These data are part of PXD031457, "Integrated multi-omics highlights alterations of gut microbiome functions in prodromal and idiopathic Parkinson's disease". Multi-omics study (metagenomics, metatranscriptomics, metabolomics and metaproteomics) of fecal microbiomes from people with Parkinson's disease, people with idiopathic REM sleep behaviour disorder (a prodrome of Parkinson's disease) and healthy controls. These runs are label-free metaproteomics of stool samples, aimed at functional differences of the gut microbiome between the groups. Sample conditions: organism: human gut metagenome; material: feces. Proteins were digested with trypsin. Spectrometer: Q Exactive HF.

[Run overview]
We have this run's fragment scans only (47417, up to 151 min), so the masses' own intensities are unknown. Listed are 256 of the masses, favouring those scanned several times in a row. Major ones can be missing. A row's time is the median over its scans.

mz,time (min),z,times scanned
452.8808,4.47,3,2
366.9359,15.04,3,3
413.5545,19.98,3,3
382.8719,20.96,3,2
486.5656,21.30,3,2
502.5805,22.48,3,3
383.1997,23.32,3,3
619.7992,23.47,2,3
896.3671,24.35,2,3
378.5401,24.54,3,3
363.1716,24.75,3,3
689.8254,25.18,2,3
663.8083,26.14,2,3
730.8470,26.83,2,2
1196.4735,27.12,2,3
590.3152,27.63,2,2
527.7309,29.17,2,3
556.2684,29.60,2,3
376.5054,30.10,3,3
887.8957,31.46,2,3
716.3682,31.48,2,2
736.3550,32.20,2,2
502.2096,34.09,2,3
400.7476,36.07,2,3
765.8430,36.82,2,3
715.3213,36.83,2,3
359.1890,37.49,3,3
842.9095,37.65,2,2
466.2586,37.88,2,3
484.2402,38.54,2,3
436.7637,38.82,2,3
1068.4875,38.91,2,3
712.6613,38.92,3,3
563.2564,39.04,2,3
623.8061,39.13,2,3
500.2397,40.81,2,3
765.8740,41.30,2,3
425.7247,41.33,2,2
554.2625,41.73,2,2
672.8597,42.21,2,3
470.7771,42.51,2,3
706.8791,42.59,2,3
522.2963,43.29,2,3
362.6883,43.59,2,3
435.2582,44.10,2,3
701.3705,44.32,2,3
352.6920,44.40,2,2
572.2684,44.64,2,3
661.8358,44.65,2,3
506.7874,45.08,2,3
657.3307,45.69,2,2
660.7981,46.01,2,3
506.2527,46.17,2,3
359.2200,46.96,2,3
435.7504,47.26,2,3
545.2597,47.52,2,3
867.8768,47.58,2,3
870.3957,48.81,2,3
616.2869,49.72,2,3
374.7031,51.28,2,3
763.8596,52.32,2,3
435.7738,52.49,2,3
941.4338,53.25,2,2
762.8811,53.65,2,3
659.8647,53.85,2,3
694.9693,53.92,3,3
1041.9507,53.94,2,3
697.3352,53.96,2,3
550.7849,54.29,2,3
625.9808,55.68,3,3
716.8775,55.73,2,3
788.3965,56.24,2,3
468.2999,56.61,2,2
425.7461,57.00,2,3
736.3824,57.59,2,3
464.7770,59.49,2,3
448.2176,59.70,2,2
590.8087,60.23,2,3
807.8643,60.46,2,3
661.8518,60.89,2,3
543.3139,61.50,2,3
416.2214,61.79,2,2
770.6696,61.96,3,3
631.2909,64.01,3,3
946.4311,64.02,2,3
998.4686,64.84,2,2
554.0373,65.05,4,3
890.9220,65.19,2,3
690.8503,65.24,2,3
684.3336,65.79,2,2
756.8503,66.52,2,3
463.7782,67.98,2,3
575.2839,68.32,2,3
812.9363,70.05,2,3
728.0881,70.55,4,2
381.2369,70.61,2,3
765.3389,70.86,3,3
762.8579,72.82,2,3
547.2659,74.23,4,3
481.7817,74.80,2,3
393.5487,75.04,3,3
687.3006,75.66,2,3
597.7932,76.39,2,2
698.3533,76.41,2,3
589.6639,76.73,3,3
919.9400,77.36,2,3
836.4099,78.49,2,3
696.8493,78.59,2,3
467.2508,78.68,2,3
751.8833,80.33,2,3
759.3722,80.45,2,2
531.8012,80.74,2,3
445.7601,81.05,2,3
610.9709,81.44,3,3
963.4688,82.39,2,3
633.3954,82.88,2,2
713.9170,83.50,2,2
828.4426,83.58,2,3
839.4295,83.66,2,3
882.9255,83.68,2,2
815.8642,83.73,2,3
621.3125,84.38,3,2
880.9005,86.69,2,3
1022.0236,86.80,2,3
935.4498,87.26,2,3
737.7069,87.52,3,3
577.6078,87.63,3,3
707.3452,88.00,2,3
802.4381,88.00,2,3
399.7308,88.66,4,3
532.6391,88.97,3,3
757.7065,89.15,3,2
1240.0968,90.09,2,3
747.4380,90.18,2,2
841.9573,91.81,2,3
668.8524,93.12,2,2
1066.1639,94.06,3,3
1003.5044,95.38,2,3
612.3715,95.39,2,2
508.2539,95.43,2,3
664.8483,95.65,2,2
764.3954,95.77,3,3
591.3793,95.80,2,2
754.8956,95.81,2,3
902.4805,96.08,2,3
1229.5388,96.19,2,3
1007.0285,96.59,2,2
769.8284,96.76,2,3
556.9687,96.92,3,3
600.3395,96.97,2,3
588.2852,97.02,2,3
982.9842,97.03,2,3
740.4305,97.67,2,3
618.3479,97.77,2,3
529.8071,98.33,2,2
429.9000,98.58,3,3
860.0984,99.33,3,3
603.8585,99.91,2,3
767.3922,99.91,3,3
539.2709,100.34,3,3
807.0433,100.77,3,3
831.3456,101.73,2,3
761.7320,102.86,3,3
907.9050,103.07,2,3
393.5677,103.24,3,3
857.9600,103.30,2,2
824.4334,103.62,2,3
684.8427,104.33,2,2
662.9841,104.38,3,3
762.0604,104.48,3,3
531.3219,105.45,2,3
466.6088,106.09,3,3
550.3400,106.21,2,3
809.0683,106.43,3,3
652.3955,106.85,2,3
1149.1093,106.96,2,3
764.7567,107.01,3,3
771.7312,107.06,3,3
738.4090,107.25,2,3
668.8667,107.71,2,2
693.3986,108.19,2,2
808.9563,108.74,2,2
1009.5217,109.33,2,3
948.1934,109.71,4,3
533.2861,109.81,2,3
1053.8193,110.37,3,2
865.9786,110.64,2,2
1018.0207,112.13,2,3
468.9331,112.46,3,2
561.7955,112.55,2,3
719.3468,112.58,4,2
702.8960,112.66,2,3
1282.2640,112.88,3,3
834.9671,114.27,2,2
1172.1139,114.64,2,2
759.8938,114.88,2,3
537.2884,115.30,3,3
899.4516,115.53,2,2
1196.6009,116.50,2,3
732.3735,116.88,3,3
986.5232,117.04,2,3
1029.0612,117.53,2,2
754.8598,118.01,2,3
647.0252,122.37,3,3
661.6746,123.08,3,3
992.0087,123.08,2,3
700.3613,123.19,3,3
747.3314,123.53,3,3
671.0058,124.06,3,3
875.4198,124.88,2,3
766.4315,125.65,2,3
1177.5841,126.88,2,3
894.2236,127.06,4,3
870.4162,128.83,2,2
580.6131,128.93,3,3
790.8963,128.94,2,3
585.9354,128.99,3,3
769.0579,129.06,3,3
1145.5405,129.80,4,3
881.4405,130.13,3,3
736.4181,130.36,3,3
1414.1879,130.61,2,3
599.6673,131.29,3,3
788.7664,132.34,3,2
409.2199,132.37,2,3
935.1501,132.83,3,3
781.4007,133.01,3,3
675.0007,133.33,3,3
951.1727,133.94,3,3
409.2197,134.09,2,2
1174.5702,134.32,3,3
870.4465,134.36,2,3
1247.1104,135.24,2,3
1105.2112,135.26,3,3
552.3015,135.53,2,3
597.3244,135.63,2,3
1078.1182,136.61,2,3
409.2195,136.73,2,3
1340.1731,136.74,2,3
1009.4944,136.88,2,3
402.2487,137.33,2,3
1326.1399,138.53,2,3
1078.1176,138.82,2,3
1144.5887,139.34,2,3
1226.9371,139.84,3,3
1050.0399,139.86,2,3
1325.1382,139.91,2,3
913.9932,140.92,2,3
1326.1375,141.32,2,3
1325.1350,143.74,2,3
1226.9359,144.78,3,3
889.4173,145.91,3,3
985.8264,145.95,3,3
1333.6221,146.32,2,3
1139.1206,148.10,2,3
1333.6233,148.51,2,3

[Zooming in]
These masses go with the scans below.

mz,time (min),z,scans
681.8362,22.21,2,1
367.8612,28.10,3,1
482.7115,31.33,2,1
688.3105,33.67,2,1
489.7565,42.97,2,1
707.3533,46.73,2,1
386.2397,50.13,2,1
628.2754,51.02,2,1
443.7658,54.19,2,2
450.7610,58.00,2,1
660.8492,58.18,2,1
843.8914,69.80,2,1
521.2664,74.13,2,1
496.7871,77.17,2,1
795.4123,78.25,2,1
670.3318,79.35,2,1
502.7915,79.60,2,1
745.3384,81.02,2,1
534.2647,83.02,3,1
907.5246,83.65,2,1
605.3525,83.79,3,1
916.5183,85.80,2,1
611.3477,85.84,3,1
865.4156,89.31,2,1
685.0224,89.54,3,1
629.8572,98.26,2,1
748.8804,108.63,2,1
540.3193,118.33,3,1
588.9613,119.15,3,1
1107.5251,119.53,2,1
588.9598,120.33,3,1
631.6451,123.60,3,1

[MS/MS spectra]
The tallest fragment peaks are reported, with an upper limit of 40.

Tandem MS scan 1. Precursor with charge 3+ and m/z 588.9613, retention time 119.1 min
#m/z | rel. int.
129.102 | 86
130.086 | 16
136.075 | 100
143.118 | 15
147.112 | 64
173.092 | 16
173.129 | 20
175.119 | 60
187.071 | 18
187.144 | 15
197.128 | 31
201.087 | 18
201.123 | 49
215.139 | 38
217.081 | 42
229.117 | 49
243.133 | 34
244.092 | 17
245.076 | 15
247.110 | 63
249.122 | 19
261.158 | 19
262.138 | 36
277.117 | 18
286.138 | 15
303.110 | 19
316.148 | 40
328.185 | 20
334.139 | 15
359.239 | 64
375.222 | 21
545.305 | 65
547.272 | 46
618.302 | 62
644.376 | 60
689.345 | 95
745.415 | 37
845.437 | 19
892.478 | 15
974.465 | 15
What it could be:
1. TDDELEAVFTVADALR (prob. 0.90)
Annotated peaks:
y1 175.119
b2 217.081
int. VAD 286.138
y3 359.239
y5 545.305
y6 644.376
y7 745.415
y8 892.478
Likely also present: SDIVDLFEGVAAGDLDK, charge 3, m/z 588.63; its peaks: y1 147.112, y2 262.138, b3 316.148, y3 375.222, y5 547.272, y7 689.345, y9 845.437

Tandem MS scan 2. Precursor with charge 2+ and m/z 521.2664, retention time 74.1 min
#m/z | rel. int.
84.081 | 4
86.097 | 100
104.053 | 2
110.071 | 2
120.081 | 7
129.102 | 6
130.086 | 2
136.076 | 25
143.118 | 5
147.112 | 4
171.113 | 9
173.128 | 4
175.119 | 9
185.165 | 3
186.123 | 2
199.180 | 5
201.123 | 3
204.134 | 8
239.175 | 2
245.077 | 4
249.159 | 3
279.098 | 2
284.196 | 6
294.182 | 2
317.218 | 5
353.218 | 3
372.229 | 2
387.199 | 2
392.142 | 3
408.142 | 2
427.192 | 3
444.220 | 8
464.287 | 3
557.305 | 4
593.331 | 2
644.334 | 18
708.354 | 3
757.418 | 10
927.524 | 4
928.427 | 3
What it could be:
1. LGYDEFLGK (prob. 0.99)
Annotated peaks:
imm. K-NH3 84.081
imm. L/I 86.097
imm. F 120.081
y1-H2O 129.102
y1-NH3 130.086
imm. Y 136.076
a2 143.118
y1 147.112
b2 171.113
y2-H2O 186.123
y2 204.134
int. DE 245.077
int. YD 279.098
y3 317.218
int. DEF 392.142
int. YDE 408.142
y4 464.287
y5 593.331
y6 708.354

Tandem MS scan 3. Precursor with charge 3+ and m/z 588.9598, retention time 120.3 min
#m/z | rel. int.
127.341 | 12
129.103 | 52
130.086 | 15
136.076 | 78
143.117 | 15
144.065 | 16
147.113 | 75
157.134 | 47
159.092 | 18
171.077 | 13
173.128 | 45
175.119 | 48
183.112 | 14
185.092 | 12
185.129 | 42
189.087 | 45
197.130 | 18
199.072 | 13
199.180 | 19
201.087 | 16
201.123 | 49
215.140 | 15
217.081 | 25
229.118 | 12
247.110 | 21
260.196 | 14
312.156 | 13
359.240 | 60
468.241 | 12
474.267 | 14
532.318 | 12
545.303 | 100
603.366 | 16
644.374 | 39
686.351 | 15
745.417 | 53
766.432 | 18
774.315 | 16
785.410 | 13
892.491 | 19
The same precursor as scan 1. Recurring here: that scan's b2, y1, y3, y5, y6, y7 and y8.
What it could be:
1. TDDELEAVFTVADALR (prob. 0.99)
Annotated peaks:
y1 175.119
a2 189.087
b2-H2O 199.072
b2 217.081
y3 359.240
y4 474.267
y5 545.303
y6 644.374
y7 745.417
b7 774.315
y8 892.491

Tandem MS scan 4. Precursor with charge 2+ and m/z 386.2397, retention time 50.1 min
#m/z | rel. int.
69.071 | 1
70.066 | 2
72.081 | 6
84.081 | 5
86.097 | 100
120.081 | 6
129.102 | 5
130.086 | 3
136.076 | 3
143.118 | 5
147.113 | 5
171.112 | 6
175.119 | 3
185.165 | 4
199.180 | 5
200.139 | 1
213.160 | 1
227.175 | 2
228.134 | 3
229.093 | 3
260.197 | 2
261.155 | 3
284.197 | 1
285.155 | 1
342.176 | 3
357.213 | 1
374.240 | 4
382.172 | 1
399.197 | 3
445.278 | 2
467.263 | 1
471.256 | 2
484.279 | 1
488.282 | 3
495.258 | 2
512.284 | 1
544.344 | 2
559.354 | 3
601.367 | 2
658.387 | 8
What it could be:
1. LGLNNLK (prob. 0.90)
Annotated peaks:
imm. K-NH3 84.081
imm. L/I 86.097
y1-H2O 129.102
y1-NH3 130.086
a2 143.118
y1 147.113
b2 171.112
int. LN-CO 200.139
int. LN 228.134
int. NN 229.093
y2 260.197
b3 284.197
int. GLN 285.155
int. LNN 342.176
y3-NH3 357.213
y3 374.240
int. GLNN 399.197
y4-NH3 471.256
y4 488.282
b5-NH3 495.258
b5 512.284
y5 601.367
y6 658.387

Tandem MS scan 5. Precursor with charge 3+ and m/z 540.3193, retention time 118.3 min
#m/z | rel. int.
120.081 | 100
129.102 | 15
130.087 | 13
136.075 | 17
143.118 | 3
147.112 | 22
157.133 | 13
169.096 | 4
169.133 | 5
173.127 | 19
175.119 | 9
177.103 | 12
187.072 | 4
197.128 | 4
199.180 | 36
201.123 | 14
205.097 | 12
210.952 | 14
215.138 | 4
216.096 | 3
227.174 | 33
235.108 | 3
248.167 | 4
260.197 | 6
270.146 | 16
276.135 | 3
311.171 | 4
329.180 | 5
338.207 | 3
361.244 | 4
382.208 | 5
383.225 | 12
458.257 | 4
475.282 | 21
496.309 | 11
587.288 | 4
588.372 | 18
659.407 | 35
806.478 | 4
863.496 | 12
What it could be:
1. ILLSSLEGFAINTIK (prob. 0.99)
Annotated peaks:
imm. F 120.081
y1-H2O 129.102
y1-NH3 130.087
y1 147.112
int. LS-CO 173.127
int. GF-CO 177.103
int. EG 187.072
int. TI-H2O 197.128
a2 199.180
int. LS 201.123
int. GF 205.097
int. TI 215.138
int. NT 216.096
b2 227.174
y2 260.197
int. GFA 276.135
int. INT-H2O 311.171
int. INT 329.180
y3 361.244
y4-NH3 458.257
y4 475.282
b5-H2O 496.309
y5 588.372
y6 659.407
y7 806.478
y8 863.496

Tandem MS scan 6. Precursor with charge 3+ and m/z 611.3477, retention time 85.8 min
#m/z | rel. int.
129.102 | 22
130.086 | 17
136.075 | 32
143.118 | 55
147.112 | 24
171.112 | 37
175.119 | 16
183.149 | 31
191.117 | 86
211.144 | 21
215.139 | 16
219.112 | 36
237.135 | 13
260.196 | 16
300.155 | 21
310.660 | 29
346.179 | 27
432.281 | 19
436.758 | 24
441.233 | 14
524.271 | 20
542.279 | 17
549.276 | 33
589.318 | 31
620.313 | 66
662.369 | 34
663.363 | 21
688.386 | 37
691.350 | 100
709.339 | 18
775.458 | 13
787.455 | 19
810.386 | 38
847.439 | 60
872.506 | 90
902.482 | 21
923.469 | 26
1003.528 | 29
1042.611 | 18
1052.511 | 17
What it could be:
1. HVSPAGAAVGLPLTETLAK (prob. 0.98)
Annotated peaks:
y1-H2O 129.102
y1-NH3 130.086
int. AV-CO 143.118
y1 147.112
int. AV 171.112
int. LP-CO 183.149
int. LP 211.144
int. LT 215.139
b2 237.135
b7²⁺ 310.660
b8²⁺ 346.179
y4 432.281
y8²⁺ 436.758
int. PLTE 441.233
int. PLTET 542.279
b6 549.276
b7 620.313
y6 662.369
b8 691.350
y7 775.458
b10 847.439
y8 872.506
y10 1042.611
Likely also present: AFTDVVAEELK, charge 2, m/z 611.32; its peaks: b2 219.112, y2 260.196, y5 589.318, y6 688.386, y7 787.455, y8 902.482, y9 1003.528

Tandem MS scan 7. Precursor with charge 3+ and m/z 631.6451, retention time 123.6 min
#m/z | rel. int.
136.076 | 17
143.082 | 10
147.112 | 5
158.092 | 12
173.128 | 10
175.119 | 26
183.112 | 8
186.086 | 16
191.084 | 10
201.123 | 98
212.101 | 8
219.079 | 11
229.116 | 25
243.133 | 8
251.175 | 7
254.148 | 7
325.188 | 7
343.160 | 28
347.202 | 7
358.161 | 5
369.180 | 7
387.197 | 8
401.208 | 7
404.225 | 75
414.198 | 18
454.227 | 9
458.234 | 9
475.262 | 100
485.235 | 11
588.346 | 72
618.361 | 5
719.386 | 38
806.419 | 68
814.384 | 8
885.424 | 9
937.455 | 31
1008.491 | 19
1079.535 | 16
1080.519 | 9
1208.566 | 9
What it could be:
1. DLNAASLEAAMSMIAGTAR (prob. 0.99)
Annotated peaks:
int. AA 143.082
y1-NH3 158.092
y1 175.119
int. NA 186.086
int. MS-CO 191.084
a2 201.123
int. MS 219.079
b2 229.116
int. LE 243.133
b3 343.160
y3 347.202
y4-NH3 387.197
y4 404.225
b4 414.198
y5-NH3 458.234
y5 475.262
b5 485.235
y6 588.346
y7 719.386
y8 806.419
b8 814.384
b9 885.424
y9 937.455
y10 1008.491
y11 1079.535
y12 1208.566

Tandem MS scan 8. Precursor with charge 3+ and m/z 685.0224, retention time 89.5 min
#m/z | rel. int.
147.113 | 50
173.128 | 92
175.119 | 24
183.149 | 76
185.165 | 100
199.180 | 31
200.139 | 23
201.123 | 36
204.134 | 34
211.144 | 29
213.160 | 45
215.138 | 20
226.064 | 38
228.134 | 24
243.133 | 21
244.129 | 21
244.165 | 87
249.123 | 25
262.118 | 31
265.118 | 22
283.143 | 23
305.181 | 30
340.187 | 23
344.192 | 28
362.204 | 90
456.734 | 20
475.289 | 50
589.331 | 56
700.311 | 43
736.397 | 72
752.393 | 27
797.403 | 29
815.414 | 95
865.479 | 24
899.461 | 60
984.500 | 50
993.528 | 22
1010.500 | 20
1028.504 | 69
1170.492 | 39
What it could be:
1. VLDKETEPIEYFNIGTGK (prob. 0.99)
Annotated peaks:
y1 147.113
int. PI-CO 183.149
a2 185.165
int. NI-CO 200.139
y2 204.134
int. PI 211.144
b2 213.160
int. IE-CO 215.138
int. NI 228.134
int. IE 243.133
int. DK 244.129
int. FN 262.118
y3 305.181
int. EPI 340.187
y4-H2O 344.192
y4 362.204
b8²⁺ 456.734
y5 475.289
y6 589.331
y7 736.397
b7-H2O 797.403
b7 815.414
y8 899.461
y9-H2O 1010.500
y9 1028.504

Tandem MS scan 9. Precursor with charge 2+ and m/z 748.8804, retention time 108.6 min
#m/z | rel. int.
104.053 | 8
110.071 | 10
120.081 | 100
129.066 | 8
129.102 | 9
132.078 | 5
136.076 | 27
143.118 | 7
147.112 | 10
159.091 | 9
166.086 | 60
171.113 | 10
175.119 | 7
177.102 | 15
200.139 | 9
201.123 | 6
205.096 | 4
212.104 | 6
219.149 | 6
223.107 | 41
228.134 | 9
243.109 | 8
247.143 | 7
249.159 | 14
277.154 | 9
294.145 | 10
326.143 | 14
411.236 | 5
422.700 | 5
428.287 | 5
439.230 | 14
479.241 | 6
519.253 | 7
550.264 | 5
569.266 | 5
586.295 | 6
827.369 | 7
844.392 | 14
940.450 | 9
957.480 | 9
What it could be:
1. LYNQPNNLFVAGF (prob. 0.99)
Annotated peaks:
imm. F 120.081
int. AG 129.066
imm. Y 136.076
int. VA-CO 143.118
y1 166.086
int. VA 171.113
int. NL-CO 200.139
y2-H2O 205.096
int. PN 212.104
int. FV-CO 219.149
y2 223.107
int. NL 228.134
int. NQ 243.109
int. FV 247.143
a2 249.159
b2 277.154
y3 294.145
int. PNNL 439.230
b4 519.253
int. PNNLF 586.295
b7-NH3 827.369
b7 844.392
b8-NH3 940.450
b8 957.480

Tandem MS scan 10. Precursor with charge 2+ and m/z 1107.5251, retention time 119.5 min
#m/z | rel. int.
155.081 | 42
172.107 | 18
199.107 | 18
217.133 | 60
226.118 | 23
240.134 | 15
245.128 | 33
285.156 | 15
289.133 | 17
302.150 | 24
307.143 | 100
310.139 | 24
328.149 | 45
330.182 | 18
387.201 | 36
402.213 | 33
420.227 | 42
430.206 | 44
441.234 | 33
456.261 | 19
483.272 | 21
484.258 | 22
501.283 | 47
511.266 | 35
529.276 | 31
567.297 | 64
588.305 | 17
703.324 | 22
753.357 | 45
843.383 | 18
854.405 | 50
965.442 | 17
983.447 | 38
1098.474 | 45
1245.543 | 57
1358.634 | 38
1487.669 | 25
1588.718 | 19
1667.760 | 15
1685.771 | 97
What it could be:
1. VGAGPFPTELFDETGEFLC(+57.02)K (prob. 0.99)
Annotated peaks:
int. GP 155.081
int. PT 199.107
int. PF-CO 217.133
int. AGP 226.118
int. PF 245.128
b4 285.156
y2-H2O 289.133
int. GPF 302.150
y2 307.143
int. PTE-H2O 310.139
int. PTE 328.149
y3-H2O 402.213
y3 420.227
int. PTEL 441.234
a6 501.283
b6-H2O 511.266
b6 529.276
y4 567.297
int. PTELF 588.305
int. PTELFD 703.324
y6 753.357
y14²⁺ 843.383
y7 854.405
y16²⁺ 965.442
y8 983.447
y9 1098.474
y10 1245.543
y11 1358.634
y12 1487.669
y13 1588.718
y14-H2O 1667.760
y14 1685.771

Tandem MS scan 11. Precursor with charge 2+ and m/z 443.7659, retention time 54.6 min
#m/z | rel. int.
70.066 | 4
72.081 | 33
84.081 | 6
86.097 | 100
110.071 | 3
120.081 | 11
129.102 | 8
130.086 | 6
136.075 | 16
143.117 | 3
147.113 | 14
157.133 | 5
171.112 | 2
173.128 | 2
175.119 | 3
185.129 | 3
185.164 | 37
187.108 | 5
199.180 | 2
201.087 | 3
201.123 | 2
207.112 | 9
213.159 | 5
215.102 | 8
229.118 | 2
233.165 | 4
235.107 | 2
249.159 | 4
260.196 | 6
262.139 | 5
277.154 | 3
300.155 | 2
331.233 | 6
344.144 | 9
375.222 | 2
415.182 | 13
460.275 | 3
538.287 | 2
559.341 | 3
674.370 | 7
What it could be:
1. LVDVEAIK (prob. 0.99)
Annotated peaks:
imm. V 72.081
imm. K-NH3 84.081
imm. L/I 86.097
y1-H2O 129.102
y1-NH3 130.086
y1 147.113
int. AI-CO 157.133
int. AI 185.129
a2 185.164
int. VD-CO 187.108
int. EA 201.087
int. VE-CO 201.123
b2 213.159
int. VD 215.102
int. VE 229.118
y2 260.196
int. VEA 300.155
y3 331.233
int. DVE 344.144
int. DVEA 415.182
y4 460.275
b5-H2O 538.287
y5 559.341
y6 674.370

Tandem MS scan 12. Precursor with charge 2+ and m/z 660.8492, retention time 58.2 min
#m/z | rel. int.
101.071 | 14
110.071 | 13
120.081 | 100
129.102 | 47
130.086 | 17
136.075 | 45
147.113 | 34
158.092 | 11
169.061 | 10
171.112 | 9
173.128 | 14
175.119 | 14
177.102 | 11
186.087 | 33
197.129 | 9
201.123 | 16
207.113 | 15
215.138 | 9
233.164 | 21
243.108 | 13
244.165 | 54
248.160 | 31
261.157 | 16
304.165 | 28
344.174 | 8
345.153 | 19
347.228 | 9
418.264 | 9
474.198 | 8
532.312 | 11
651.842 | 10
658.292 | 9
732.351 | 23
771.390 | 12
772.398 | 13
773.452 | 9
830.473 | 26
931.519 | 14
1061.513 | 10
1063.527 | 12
What it could be:
1. QGGFTGGAINAVTK (prob. 0.99)
Annotated peaks:
a1 101.071
imm. F 120.081
y1-H2O 129.102
y1-NH3 130.086
y1 147.113
a2 158.092
b2-NH3 169.061
int. AV 171.112
int. VT-CO 173.128
b2 186.087
int. VT 201.123
b3 243.108
y2 248.160
y3 347.228
y4 418.264
b5-NH3 474.198
y5 532.312
parent-H2O²⁺ 651.842
b8-H2O 658.292
y8 773.452
y9 830.473
y10 931.519

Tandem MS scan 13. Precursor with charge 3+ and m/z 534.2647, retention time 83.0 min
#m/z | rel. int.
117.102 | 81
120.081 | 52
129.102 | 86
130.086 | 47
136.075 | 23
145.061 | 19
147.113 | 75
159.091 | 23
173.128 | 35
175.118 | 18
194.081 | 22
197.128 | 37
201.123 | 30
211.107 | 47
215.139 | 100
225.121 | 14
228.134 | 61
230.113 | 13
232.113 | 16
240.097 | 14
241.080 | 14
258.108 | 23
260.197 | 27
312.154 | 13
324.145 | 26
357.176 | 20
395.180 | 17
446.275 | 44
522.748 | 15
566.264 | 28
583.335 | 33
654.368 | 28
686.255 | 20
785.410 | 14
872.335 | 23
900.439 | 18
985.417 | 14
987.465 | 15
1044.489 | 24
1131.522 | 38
What it could be:
1. VQELSGSDMAHWLK (prob. 0.99)
Annotated peaks:
y1-H2O 129.102
y1-NH3 130.086
int. SG 145.061
y1 147.113
imm. W 159.091
int. LS-CO 173.128
int. LS 201.123
b2-NH3 211.107
b2 228.134
int. QE-CO 230.113
int. QE-H2O 240.097
int. QE 258.108
y2 260.197
int. HW 324.145
b3 357.176
int. AHW 395.180
y3 446.275
y9²⁺ 522.748
y10²⁺ 566.264
y4 583.335
y5 654.368
y6 785.410
y7 900.439
y8 987.465
y9 1044.489
y10 1131.522

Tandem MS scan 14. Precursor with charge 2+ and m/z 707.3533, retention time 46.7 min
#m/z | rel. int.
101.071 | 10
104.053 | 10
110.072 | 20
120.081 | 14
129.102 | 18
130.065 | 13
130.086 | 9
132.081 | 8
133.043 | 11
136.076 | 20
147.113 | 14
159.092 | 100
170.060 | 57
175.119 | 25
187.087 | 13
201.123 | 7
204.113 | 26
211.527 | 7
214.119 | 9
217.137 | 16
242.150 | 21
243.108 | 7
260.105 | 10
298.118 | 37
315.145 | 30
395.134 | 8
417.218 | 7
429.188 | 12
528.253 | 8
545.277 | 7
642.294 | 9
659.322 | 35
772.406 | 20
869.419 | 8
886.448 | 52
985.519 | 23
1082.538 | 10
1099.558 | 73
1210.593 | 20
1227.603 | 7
What it could be:
1. WQNVNINQQNR (prob. 0.99)
Annotated peaks:
imm. Q 101.071
imm. W 159.092
y1 175.119
int. NV 214.119
int. QN 243.108
b2-NH3 298.118
b2 315.145
y3 417.218
b3 429.188
b4 528.253
y4 545.277
b5 642.294
y5 659.322
y6 772.406
b7 869.419
y7 886.448
y8 985.519
y9-NH3 1082.538
y9 1099.558
y10-NH3 1210.593
y10 1227.603

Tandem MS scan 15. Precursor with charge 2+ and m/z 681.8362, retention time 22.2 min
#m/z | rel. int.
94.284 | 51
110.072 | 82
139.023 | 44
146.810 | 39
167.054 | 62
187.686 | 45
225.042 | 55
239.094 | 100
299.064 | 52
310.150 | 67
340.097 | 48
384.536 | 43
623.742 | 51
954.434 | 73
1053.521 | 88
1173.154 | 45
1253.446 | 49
What it could be: not identified

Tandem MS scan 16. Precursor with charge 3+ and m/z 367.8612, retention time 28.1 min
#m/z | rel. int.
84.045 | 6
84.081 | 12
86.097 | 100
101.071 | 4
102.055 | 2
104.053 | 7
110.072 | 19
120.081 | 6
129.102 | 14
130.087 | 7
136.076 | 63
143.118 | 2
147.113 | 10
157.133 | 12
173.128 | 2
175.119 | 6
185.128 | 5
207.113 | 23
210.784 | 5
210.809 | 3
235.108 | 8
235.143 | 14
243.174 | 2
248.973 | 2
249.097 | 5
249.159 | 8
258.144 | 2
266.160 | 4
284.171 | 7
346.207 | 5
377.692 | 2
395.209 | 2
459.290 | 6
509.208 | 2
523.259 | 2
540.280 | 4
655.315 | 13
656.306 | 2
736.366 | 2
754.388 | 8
What it could be:
1. LAYVDQQHK (prob. 0.99)
Annotated peaks:
imm. Q-NH3 84.045
imm. K-NH3 84.081
imm. L/I 86.097
imm. Q 101.071
imm. H 110.072
y1-H2O 129.102
y1-NH3 130.087
imm. Y 136.076
y1 147.113
a2 157.133
b2 185.128
int. AY-CO 207.113
int. AY 235.108
y2-H2O 266.160
y2 284.171
y6²⁺ 377.692
int. DQQH 509.208
y4-NH3 523.259
y5 655.315
y6-H2O 736.366
y6 754.388

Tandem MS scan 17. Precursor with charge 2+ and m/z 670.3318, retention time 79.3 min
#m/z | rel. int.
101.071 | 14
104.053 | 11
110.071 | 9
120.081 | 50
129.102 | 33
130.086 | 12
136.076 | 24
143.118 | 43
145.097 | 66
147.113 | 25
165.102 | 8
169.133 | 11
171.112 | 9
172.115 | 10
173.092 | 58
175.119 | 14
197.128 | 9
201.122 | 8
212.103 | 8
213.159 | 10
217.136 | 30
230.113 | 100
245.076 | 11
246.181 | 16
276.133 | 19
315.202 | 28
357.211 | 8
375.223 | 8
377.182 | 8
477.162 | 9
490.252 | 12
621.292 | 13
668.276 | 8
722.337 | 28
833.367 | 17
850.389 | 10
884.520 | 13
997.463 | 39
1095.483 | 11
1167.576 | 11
What it could be:
1. TAGIFQTMDEVK (prob. 0.99)
Annotated peaks:
imm. Q 101.071
imm. M 104.053
imm. F 120.081
y1-H2O 129.102
y1-NH3 130.086
int. GI-CO 143.118
a2 145.097
y1 147.113
int. GI 171.112
b2 173.092
b3-H2O 212.103
b3 230.113
int. DE 245.076
y2 246.181
int. FQ 276.133
y3-H2O 357.211
y3 375.223
int. FQT 377.182
int. TMDE 477.162
y4 490.252
y5 621.292
y6 722.337
y7-NH3 833.367
y7 850.389
y8 997.463
y10 1167.576

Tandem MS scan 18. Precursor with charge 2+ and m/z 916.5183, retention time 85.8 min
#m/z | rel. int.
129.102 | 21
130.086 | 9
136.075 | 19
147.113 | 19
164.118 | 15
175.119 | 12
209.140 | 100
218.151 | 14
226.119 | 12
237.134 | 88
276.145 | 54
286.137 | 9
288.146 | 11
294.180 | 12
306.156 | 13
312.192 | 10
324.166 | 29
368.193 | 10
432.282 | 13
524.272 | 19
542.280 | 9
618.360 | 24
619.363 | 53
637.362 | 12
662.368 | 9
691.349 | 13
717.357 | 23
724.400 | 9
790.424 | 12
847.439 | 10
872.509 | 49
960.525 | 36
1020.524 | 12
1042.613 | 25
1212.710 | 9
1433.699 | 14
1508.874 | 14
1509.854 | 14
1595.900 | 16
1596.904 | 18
The same neutral mass as scan 6, at another charge and at about the same time. The peaks in common include that scan's b2, b8, b10, y1, y4, y6, y8 and y10.
What it could be:
1. HVSPAGAAVGLPLTETLAK (prob. 0.99)
Annotated peaks:
y1-H2O 129.102
y1-NH3 130.086
y1 147.113
a2 209.140
y2 218.151
int. PAG 226.119
b2 237.134
int. PLT-H2O 294.180
b3-H2O 306.156
int. PLT 312.192
b3 324.166
int. PAGAA 368.193
y4 432.282
int. PLTET 542.280
y6 662.368
b8 691.349
b9 790.424
b10 847.439
y8 872.509
b11 960.525
y10 1042.613
y12 1212.710
y16 1508.874
y17 1595.900
y17+i 1596.904

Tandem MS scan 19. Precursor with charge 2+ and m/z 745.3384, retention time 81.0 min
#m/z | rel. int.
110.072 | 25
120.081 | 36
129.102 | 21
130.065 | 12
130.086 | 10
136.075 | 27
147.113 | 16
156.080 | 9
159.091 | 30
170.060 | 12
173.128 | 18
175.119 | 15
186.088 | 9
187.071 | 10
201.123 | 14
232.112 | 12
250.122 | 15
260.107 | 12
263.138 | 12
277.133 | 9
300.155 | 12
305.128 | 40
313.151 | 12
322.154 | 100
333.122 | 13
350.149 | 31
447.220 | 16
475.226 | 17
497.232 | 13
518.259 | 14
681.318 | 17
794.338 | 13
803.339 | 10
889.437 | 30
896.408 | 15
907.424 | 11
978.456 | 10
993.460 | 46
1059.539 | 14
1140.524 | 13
What it could be:
1. WYFPSQYANADK (prob. 0.99)
Annotated peaks:
imm. F 120.081
y1-H2O 129.102
y1-NH3 130.086
imm. Y 136.075
y1 147.113
imm. W 159.091
int. AN 186.088
int. AD 187.071
int. PSQ 313.151
a2 322.154
b2 350.149
y4 447.220
y9²⁺ 497.232
y5 518.259
y6 681.318
y8 896.408
y9 993.460
y10 1140.524

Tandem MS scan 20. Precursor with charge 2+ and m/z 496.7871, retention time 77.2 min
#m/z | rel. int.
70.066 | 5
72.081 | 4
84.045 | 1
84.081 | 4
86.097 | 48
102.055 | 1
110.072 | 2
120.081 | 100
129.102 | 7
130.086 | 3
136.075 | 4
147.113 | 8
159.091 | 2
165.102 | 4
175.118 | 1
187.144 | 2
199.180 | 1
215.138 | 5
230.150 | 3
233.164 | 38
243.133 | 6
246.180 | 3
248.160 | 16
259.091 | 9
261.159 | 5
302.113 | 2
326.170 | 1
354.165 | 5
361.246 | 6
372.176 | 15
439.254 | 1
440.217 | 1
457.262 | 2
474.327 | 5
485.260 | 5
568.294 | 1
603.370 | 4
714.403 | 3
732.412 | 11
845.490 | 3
What it could be:
1. FLEELITK (prob. 0.99)
Annotated peaks:
imm. E-H2O 84.045
imm. K-NH3 84.081
imm. L/I 86.097
imm. E 102.055
imm. F 120.081
y1-H2O 129.102
y1-NH3 130.086
y1 147.113
int. IT-CO 187.144
int. IT 215.138
y2-H2O 230.150
a2 233.164
int. LE 243.133
y2 248.160
int. EE 259.091
b2 261.159
int. LEE-H2O 354.165
y3 361.246
int. LEE 372.176
int. ELIT 457.262
y4 474.327
int. LEEL 485.260
y5 603.370
y6-H2O 714.403
y6 732.412
y7 845.490

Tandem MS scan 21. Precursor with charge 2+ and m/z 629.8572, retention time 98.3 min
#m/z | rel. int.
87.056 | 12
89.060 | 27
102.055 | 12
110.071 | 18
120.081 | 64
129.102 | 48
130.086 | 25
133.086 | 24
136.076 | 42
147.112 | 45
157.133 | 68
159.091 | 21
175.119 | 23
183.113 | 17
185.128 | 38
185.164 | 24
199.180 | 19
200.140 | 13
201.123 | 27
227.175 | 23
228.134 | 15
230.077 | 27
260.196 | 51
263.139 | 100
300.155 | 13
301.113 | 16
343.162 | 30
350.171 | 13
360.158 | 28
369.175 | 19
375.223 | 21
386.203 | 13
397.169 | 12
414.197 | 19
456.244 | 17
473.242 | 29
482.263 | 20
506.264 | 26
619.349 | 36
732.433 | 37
What it could be:
1. LADNIILMDIK (prob. 0.99)
Annotated peaks:
imm. N 87.056
y1-H2O 129.102
y1-NH3 130.086
y1 147.112
a2 157.133
b2 185.128
y2 260.196
b3 300.155
int. ADN 301.113
int. DNI 343.162
int. LMD 360.158
y3 375.223
a4 386.203
b4-NH3 397.169
b4 414.197
int. DNII 456.244
int. ILMD 473.242
y4 506.264
y5 619.349
y6 732.433

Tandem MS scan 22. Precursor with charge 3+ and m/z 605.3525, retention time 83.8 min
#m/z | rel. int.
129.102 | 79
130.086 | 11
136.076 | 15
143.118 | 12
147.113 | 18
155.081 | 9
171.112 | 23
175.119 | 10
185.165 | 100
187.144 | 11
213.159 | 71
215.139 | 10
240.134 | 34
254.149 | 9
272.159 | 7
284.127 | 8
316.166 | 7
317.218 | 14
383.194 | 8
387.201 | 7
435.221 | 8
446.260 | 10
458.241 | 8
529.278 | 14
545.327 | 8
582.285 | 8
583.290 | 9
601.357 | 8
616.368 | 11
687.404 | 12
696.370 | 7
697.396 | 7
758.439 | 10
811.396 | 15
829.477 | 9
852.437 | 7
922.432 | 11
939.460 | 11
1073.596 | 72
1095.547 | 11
What it could be:
1. VLVATEKPFAAAAVEGIK (prob. 0.99)
Annotated peaks:
y1-H2O 129.102
y1-NH3 130.086
int. VA-CO 143.118
y1 147.113
int. VA 171.112
a2 185.165
b2 213.159
int. VAT-H2O 254.149
int. VAT 272.159
int. PFA 316.166
y3 317.218
int. PFAA 387.201
y4 446.260
int. PFAAA 458.241
int. PFAAAA 529.278
y5 545.327
y6 616.368
y7 687.404
y8 758.439
y9 829.477
y11 1073.596

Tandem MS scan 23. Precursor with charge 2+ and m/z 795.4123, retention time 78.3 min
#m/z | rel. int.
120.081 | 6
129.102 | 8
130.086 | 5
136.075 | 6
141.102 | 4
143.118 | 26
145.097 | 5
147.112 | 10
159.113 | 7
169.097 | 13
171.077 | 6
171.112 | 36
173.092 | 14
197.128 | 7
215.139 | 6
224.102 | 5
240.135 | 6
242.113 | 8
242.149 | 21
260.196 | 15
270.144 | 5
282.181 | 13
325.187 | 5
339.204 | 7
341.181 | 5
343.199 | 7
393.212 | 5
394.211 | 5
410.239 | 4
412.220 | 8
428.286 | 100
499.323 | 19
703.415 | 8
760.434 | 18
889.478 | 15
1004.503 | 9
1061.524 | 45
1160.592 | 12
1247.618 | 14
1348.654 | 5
What it could be:
1. GLATSVGDEGGFAPALK (prob. 0.99)
Annotated peaks:
imm. F 120.081
y1-H2O 129.102
y1-NH3 130.086
int. AP-CO 141.102
a2 143.118
int. AT-CO 145.097
y1 147.112
int. AP 169.097
b2 171.112
int. AT 173.092
int. APA 240.135
b3 242.149
y2 260.196
int. PAL 282.181
b4-H2O 325.187
b4 343.199
b5-H2O 412.220
y4 428.286
y5 499.323
y7 703.415
y8 760.434
y9 889.478
y10 1004.503
y11 1061.524
y12 1160.592
y13 1247.618

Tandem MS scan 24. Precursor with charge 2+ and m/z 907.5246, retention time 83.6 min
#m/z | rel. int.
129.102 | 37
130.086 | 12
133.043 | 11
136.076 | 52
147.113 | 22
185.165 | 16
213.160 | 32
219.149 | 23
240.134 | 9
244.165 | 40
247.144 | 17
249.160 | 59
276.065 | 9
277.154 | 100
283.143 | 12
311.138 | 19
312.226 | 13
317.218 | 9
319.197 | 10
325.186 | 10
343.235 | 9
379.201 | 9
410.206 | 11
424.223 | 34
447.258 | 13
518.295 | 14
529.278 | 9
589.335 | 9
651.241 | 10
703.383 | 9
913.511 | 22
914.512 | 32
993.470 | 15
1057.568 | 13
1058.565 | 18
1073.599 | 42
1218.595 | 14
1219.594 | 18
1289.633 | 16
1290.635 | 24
The same neutral mass as scan 22, at another charge and at about the same time. Shared peaks include scan 22's b2, y1, y3 and y11.
What it could be:
1. VLVATEKPFAAAAVEGIK (prob. 0.90)
Annotated peaks:
y1-H2O 129.102
y1-NH3 130.086
y1 147.113
a2 185.165
b2 213.160
b3 312.226
y3 317.218
y11 1073.599
Likely also present: IYFVAC(+57.02)GSPLNAAQTAK, charge 2, m/z 905.96; its peaks: b2 277.154, y3 319.197, b3 424.223, y4 447.258, y5 518.295, y9 913.511, y11 1057.568

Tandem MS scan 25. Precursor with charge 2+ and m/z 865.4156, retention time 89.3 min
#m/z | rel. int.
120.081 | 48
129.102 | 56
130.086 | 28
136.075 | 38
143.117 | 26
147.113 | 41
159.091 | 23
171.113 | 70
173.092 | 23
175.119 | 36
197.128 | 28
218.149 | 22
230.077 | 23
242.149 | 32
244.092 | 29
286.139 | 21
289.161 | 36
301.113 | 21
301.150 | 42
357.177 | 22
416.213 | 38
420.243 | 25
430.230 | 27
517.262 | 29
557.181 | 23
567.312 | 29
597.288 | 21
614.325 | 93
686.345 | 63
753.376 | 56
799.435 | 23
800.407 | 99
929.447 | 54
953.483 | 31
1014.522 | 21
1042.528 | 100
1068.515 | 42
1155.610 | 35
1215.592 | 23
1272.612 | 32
What it could be:
1. LGADTGFDSIGEFTTAK (prob. 0.99)
Annotated peaks:
imm. F 120.081
y1-H2O 129.102
y1-NH3 130.086
a2 143.117
y1 147.113
b2 171.113
y2 218.149
b3 242.149
int. GAD 244.092
b4 357.177
y4 420.243
y5 567.312
y7 753.376
y9 953.483
y10 1068.515
y11 1215.592
y12 1272.612

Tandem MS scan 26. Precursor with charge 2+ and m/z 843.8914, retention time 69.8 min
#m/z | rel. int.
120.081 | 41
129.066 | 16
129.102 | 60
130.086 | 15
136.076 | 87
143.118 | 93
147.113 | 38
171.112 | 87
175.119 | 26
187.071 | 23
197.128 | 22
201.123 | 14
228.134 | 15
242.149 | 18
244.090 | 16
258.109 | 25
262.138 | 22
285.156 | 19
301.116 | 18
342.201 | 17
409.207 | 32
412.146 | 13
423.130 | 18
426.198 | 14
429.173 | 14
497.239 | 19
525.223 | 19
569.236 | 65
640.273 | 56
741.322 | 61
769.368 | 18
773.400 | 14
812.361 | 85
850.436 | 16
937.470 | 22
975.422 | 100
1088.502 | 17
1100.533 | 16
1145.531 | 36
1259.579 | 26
What it could be:
1. AVAGENGLYATAC(+57.02)FDK (prob. 0.99)
Annotated peaks:
imm. F 120.081
int. AG 129.066
y1-H2O 129.102
y1-NH3 130.086
imm. Y 136.076
a2 143.118
y1 147.113
b2 171.112
int. GE 187.071
int. VAG 228.134
b3 242.149
int. EN 244.090
int. AGE 258.109
y2 262.138
int. NGL 285.156
int. GEN 301.116
y3 409.207
int. C(+57.02)FD 423.130
b6-NH3 525.223
y4 569.236
y5 640.273
y6 741.322
y7 812.361
y8 975.422
y9 1088.502
b12-H2O 1100.533
y10 1145.531
y11 1259.579

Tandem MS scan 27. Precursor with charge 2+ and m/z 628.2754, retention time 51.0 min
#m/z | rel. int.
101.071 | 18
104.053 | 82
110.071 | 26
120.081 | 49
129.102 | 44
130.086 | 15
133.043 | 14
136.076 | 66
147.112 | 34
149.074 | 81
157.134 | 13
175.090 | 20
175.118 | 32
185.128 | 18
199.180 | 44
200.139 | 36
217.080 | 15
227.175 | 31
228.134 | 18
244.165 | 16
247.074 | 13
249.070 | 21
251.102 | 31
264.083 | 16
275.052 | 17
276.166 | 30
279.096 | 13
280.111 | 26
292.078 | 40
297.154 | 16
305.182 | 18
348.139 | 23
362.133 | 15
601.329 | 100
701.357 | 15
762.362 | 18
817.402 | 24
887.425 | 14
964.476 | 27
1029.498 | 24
What it could be:
1. MC(+57.02)FTDPAQGTK (prob. 0.99)
Annotated peaks:
imm. Q 101.071
imm. M 104.053
imm. F 120.081
y1-H2O 129.102
y1-NH3 130.086
imm. C(cam) 133.043
y1 147.112
a2 264.083
b2 292.078
int. PAQ 297.154
y3 305.182
y6 601.329
y8 817.402
y9 964.476

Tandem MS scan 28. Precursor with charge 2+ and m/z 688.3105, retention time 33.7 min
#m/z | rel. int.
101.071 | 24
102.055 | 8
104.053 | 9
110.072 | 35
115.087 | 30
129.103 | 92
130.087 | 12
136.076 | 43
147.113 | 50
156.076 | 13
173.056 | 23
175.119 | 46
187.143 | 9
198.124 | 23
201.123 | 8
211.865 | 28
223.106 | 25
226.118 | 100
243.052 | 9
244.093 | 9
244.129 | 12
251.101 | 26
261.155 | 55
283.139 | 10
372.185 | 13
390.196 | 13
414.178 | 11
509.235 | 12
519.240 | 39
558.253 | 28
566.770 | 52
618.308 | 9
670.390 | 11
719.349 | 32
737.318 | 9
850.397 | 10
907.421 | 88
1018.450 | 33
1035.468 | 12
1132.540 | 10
What it could be:
1. GDAPQGMTVEENK (prob. 0.99)
Annotated peaks:
imm. Q 101.071
imm. E 102.055
imm. M 104.053
y1-H2O 129.103
y1-NH3 130.087
y1 147.113
b2 173.056
int. PQ-CO 198.124
int. TV 201.123
int. PQ 226.118
b3 244.093
y2-NH3 244.129
y2 261.155
int. PQG 283.139
y3-H2O 372.185
y3 390.196
int. PQGM 414.178
y9-H2O²⁺ 509.235
y4 519.240
y10-NH3²⁺ 558.253
y10²⁺ 566.770
y5 618.308
y6 719.349
y7 850.397
y8 907.421
y9-NH3 1018.450
y9 1035.468
y10 1132.540

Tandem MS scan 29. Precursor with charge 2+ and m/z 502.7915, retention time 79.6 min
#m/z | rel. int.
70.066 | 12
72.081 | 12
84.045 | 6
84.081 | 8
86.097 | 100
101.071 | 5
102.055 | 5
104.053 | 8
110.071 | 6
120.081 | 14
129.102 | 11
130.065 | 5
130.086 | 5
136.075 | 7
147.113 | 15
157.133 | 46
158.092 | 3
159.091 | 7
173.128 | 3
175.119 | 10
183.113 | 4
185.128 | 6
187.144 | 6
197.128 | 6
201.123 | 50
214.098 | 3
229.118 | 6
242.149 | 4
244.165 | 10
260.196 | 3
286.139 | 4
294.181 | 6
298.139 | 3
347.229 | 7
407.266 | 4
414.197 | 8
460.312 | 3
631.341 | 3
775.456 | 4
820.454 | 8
What it could be:
1. ALN(+0.98)GIQIFK (prob. 0.40)
Annotated peaks:
imm. Q-NH3 84.045
imm. K-NH3 84.081
imm. L/I 86.097
imm. Q 101.071
imm. F 120.081
y1-H2O 129.102
y1-NH3 130.086
y1 147.113
a2 157.133
b2 185.128
int. LN(+0.98)-CO 201.123
int. LN(+0.98) 229.118
int. IQ 242.149
int. LN(+0.98)G 286.139
y2 294.181
y3 407.266
int. N(+0.98)GIQ 414.197
y7 820.454

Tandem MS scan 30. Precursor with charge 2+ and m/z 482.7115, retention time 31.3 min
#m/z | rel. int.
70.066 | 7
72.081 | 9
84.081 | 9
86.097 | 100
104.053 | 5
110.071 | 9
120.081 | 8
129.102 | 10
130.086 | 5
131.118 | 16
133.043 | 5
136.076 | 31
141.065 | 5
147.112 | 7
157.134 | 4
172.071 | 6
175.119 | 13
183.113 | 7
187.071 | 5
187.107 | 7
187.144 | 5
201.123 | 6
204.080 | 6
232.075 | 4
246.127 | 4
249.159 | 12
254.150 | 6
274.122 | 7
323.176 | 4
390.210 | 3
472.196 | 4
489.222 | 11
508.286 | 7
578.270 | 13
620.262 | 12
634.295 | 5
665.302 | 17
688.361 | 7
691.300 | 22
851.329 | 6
What it could be:
1. IC(+57.02)AMGPC(+57.02)R (prob. 0.99)
Annotated peaks:
imm. P 70.066
imm. L/I 86.097
imm. M 104.053
imm. C(cam) 133.043
y1 175.119
int. C(+57.02)A-CO 204.080
int. C(+57.02)A 232.075
a2 246.127
b2 274.122
y4-NH3 472.196
y4 489.222
y5 620.262
y6 691.300
y7 851.329

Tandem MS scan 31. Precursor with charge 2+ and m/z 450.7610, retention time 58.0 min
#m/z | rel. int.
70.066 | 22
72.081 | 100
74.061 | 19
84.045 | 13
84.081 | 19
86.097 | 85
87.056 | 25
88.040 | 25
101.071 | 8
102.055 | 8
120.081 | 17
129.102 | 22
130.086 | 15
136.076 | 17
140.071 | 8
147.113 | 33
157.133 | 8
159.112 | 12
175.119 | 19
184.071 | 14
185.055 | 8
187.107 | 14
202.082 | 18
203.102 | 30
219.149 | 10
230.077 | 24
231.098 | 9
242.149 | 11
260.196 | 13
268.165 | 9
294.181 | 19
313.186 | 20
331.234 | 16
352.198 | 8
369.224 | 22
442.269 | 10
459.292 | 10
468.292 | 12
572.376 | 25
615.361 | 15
What it could be:
1. NDVLQALK (prob. 0.99)
Annotated peaks:
imm. V 72.081
imm. Q-NH3 84.045
imm. K-NH3 84.081
imm. L/I 86.097
a1 87.056
imm. D 88.040
imm. Q 101.071
y1-H2O 129.102
y1-NH3 130.086
y1 147.113
a2 202.082
b2 230.077
int. LQ 242.149
y2 260.196
int. LQA 313.186
y3 331.234
y4-NH3 442.269
y4 459.292
y5 572.376

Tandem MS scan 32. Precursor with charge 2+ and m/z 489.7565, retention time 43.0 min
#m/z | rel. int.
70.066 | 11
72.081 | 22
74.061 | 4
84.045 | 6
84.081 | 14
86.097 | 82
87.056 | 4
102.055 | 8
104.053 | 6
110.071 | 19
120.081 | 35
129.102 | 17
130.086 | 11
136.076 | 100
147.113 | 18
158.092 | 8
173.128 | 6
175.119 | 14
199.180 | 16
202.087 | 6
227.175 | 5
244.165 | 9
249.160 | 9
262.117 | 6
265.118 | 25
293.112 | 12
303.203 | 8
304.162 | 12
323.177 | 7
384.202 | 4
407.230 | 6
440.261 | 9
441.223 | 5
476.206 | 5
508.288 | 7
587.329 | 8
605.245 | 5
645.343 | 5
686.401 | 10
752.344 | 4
What it could be:
1. YEVFHGVK (prob. 0.99)
Annotated peaks:
imm. V 72.081
imm. E-H2O 84.045
imm. K-NH3 84.081
imm. E 102.055
imm. H 110.071
imm. F 120.081
y1-H2O 129.102
y1-NH3 130.086
imm. Y 136.076
y1 147.113
a2 265.118
b2 293.112
y3 303.203
int. VFH 384.202
y4 440.261
int. VFHG 441.223
y5 587.329
y6 686.401

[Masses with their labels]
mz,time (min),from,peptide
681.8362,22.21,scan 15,unknown
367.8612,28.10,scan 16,LAYVDQQHK
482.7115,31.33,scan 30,IC(+57.02)AMGPC(+57.02)R
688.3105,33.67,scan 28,GDAPQGMTVEENK
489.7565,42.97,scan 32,YEVFHGVK
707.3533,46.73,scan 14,WQNVNINQQNR
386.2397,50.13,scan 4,LGLNNLK
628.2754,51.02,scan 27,MC(+57.02)FTDPAQGTK
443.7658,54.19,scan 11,LVDVEAIK
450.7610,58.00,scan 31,NDVLQALK
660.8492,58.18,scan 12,QGGFTGGAINAVTK
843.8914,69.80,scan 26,AVAGENGLYATAC(+57.02)FDK
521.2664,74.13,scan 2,LGYDEFLGK
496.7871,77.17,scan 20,FLEELITK
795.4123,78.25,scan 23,GLATSVGDEGGFAPALK
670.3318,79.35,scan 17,TAGIFQTMDEVK
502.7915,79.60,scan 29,ALN(+0.98)GIQIFK (only a guess)
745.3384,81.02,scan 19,WYFPSQYANADK
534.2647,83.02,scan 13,VQELSGSDMAHWLK
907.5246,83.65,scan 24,VLVATEKPFAAAAVEGIK
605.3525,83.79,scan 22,VLVATEKPFAAAAVEGIK
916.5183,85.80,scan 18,HVSPAGAAVGLPLTETLAK
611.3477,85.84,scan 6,HVSPAGAAVGLPLTETLAK
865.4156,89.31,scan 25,LGADTGFDSIGEFTTAK
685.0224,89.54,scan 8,VLDKETEPIEYFNIGTGK
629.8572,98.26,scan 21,LADNIILMDIK
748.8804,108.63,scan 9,LYNQPNNLFVAGF
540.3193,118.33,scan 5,ILLSSLEGFAINTIK
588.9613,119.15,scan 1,TDDELEAVFTVADALR
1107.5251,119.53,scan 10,VGAGPFPTELFDETGEFLC(+57.02)K
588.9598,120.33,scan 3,TDDELEAVFTVADALR
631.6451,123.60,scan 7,DLNAASLEAAMSMIAGTAR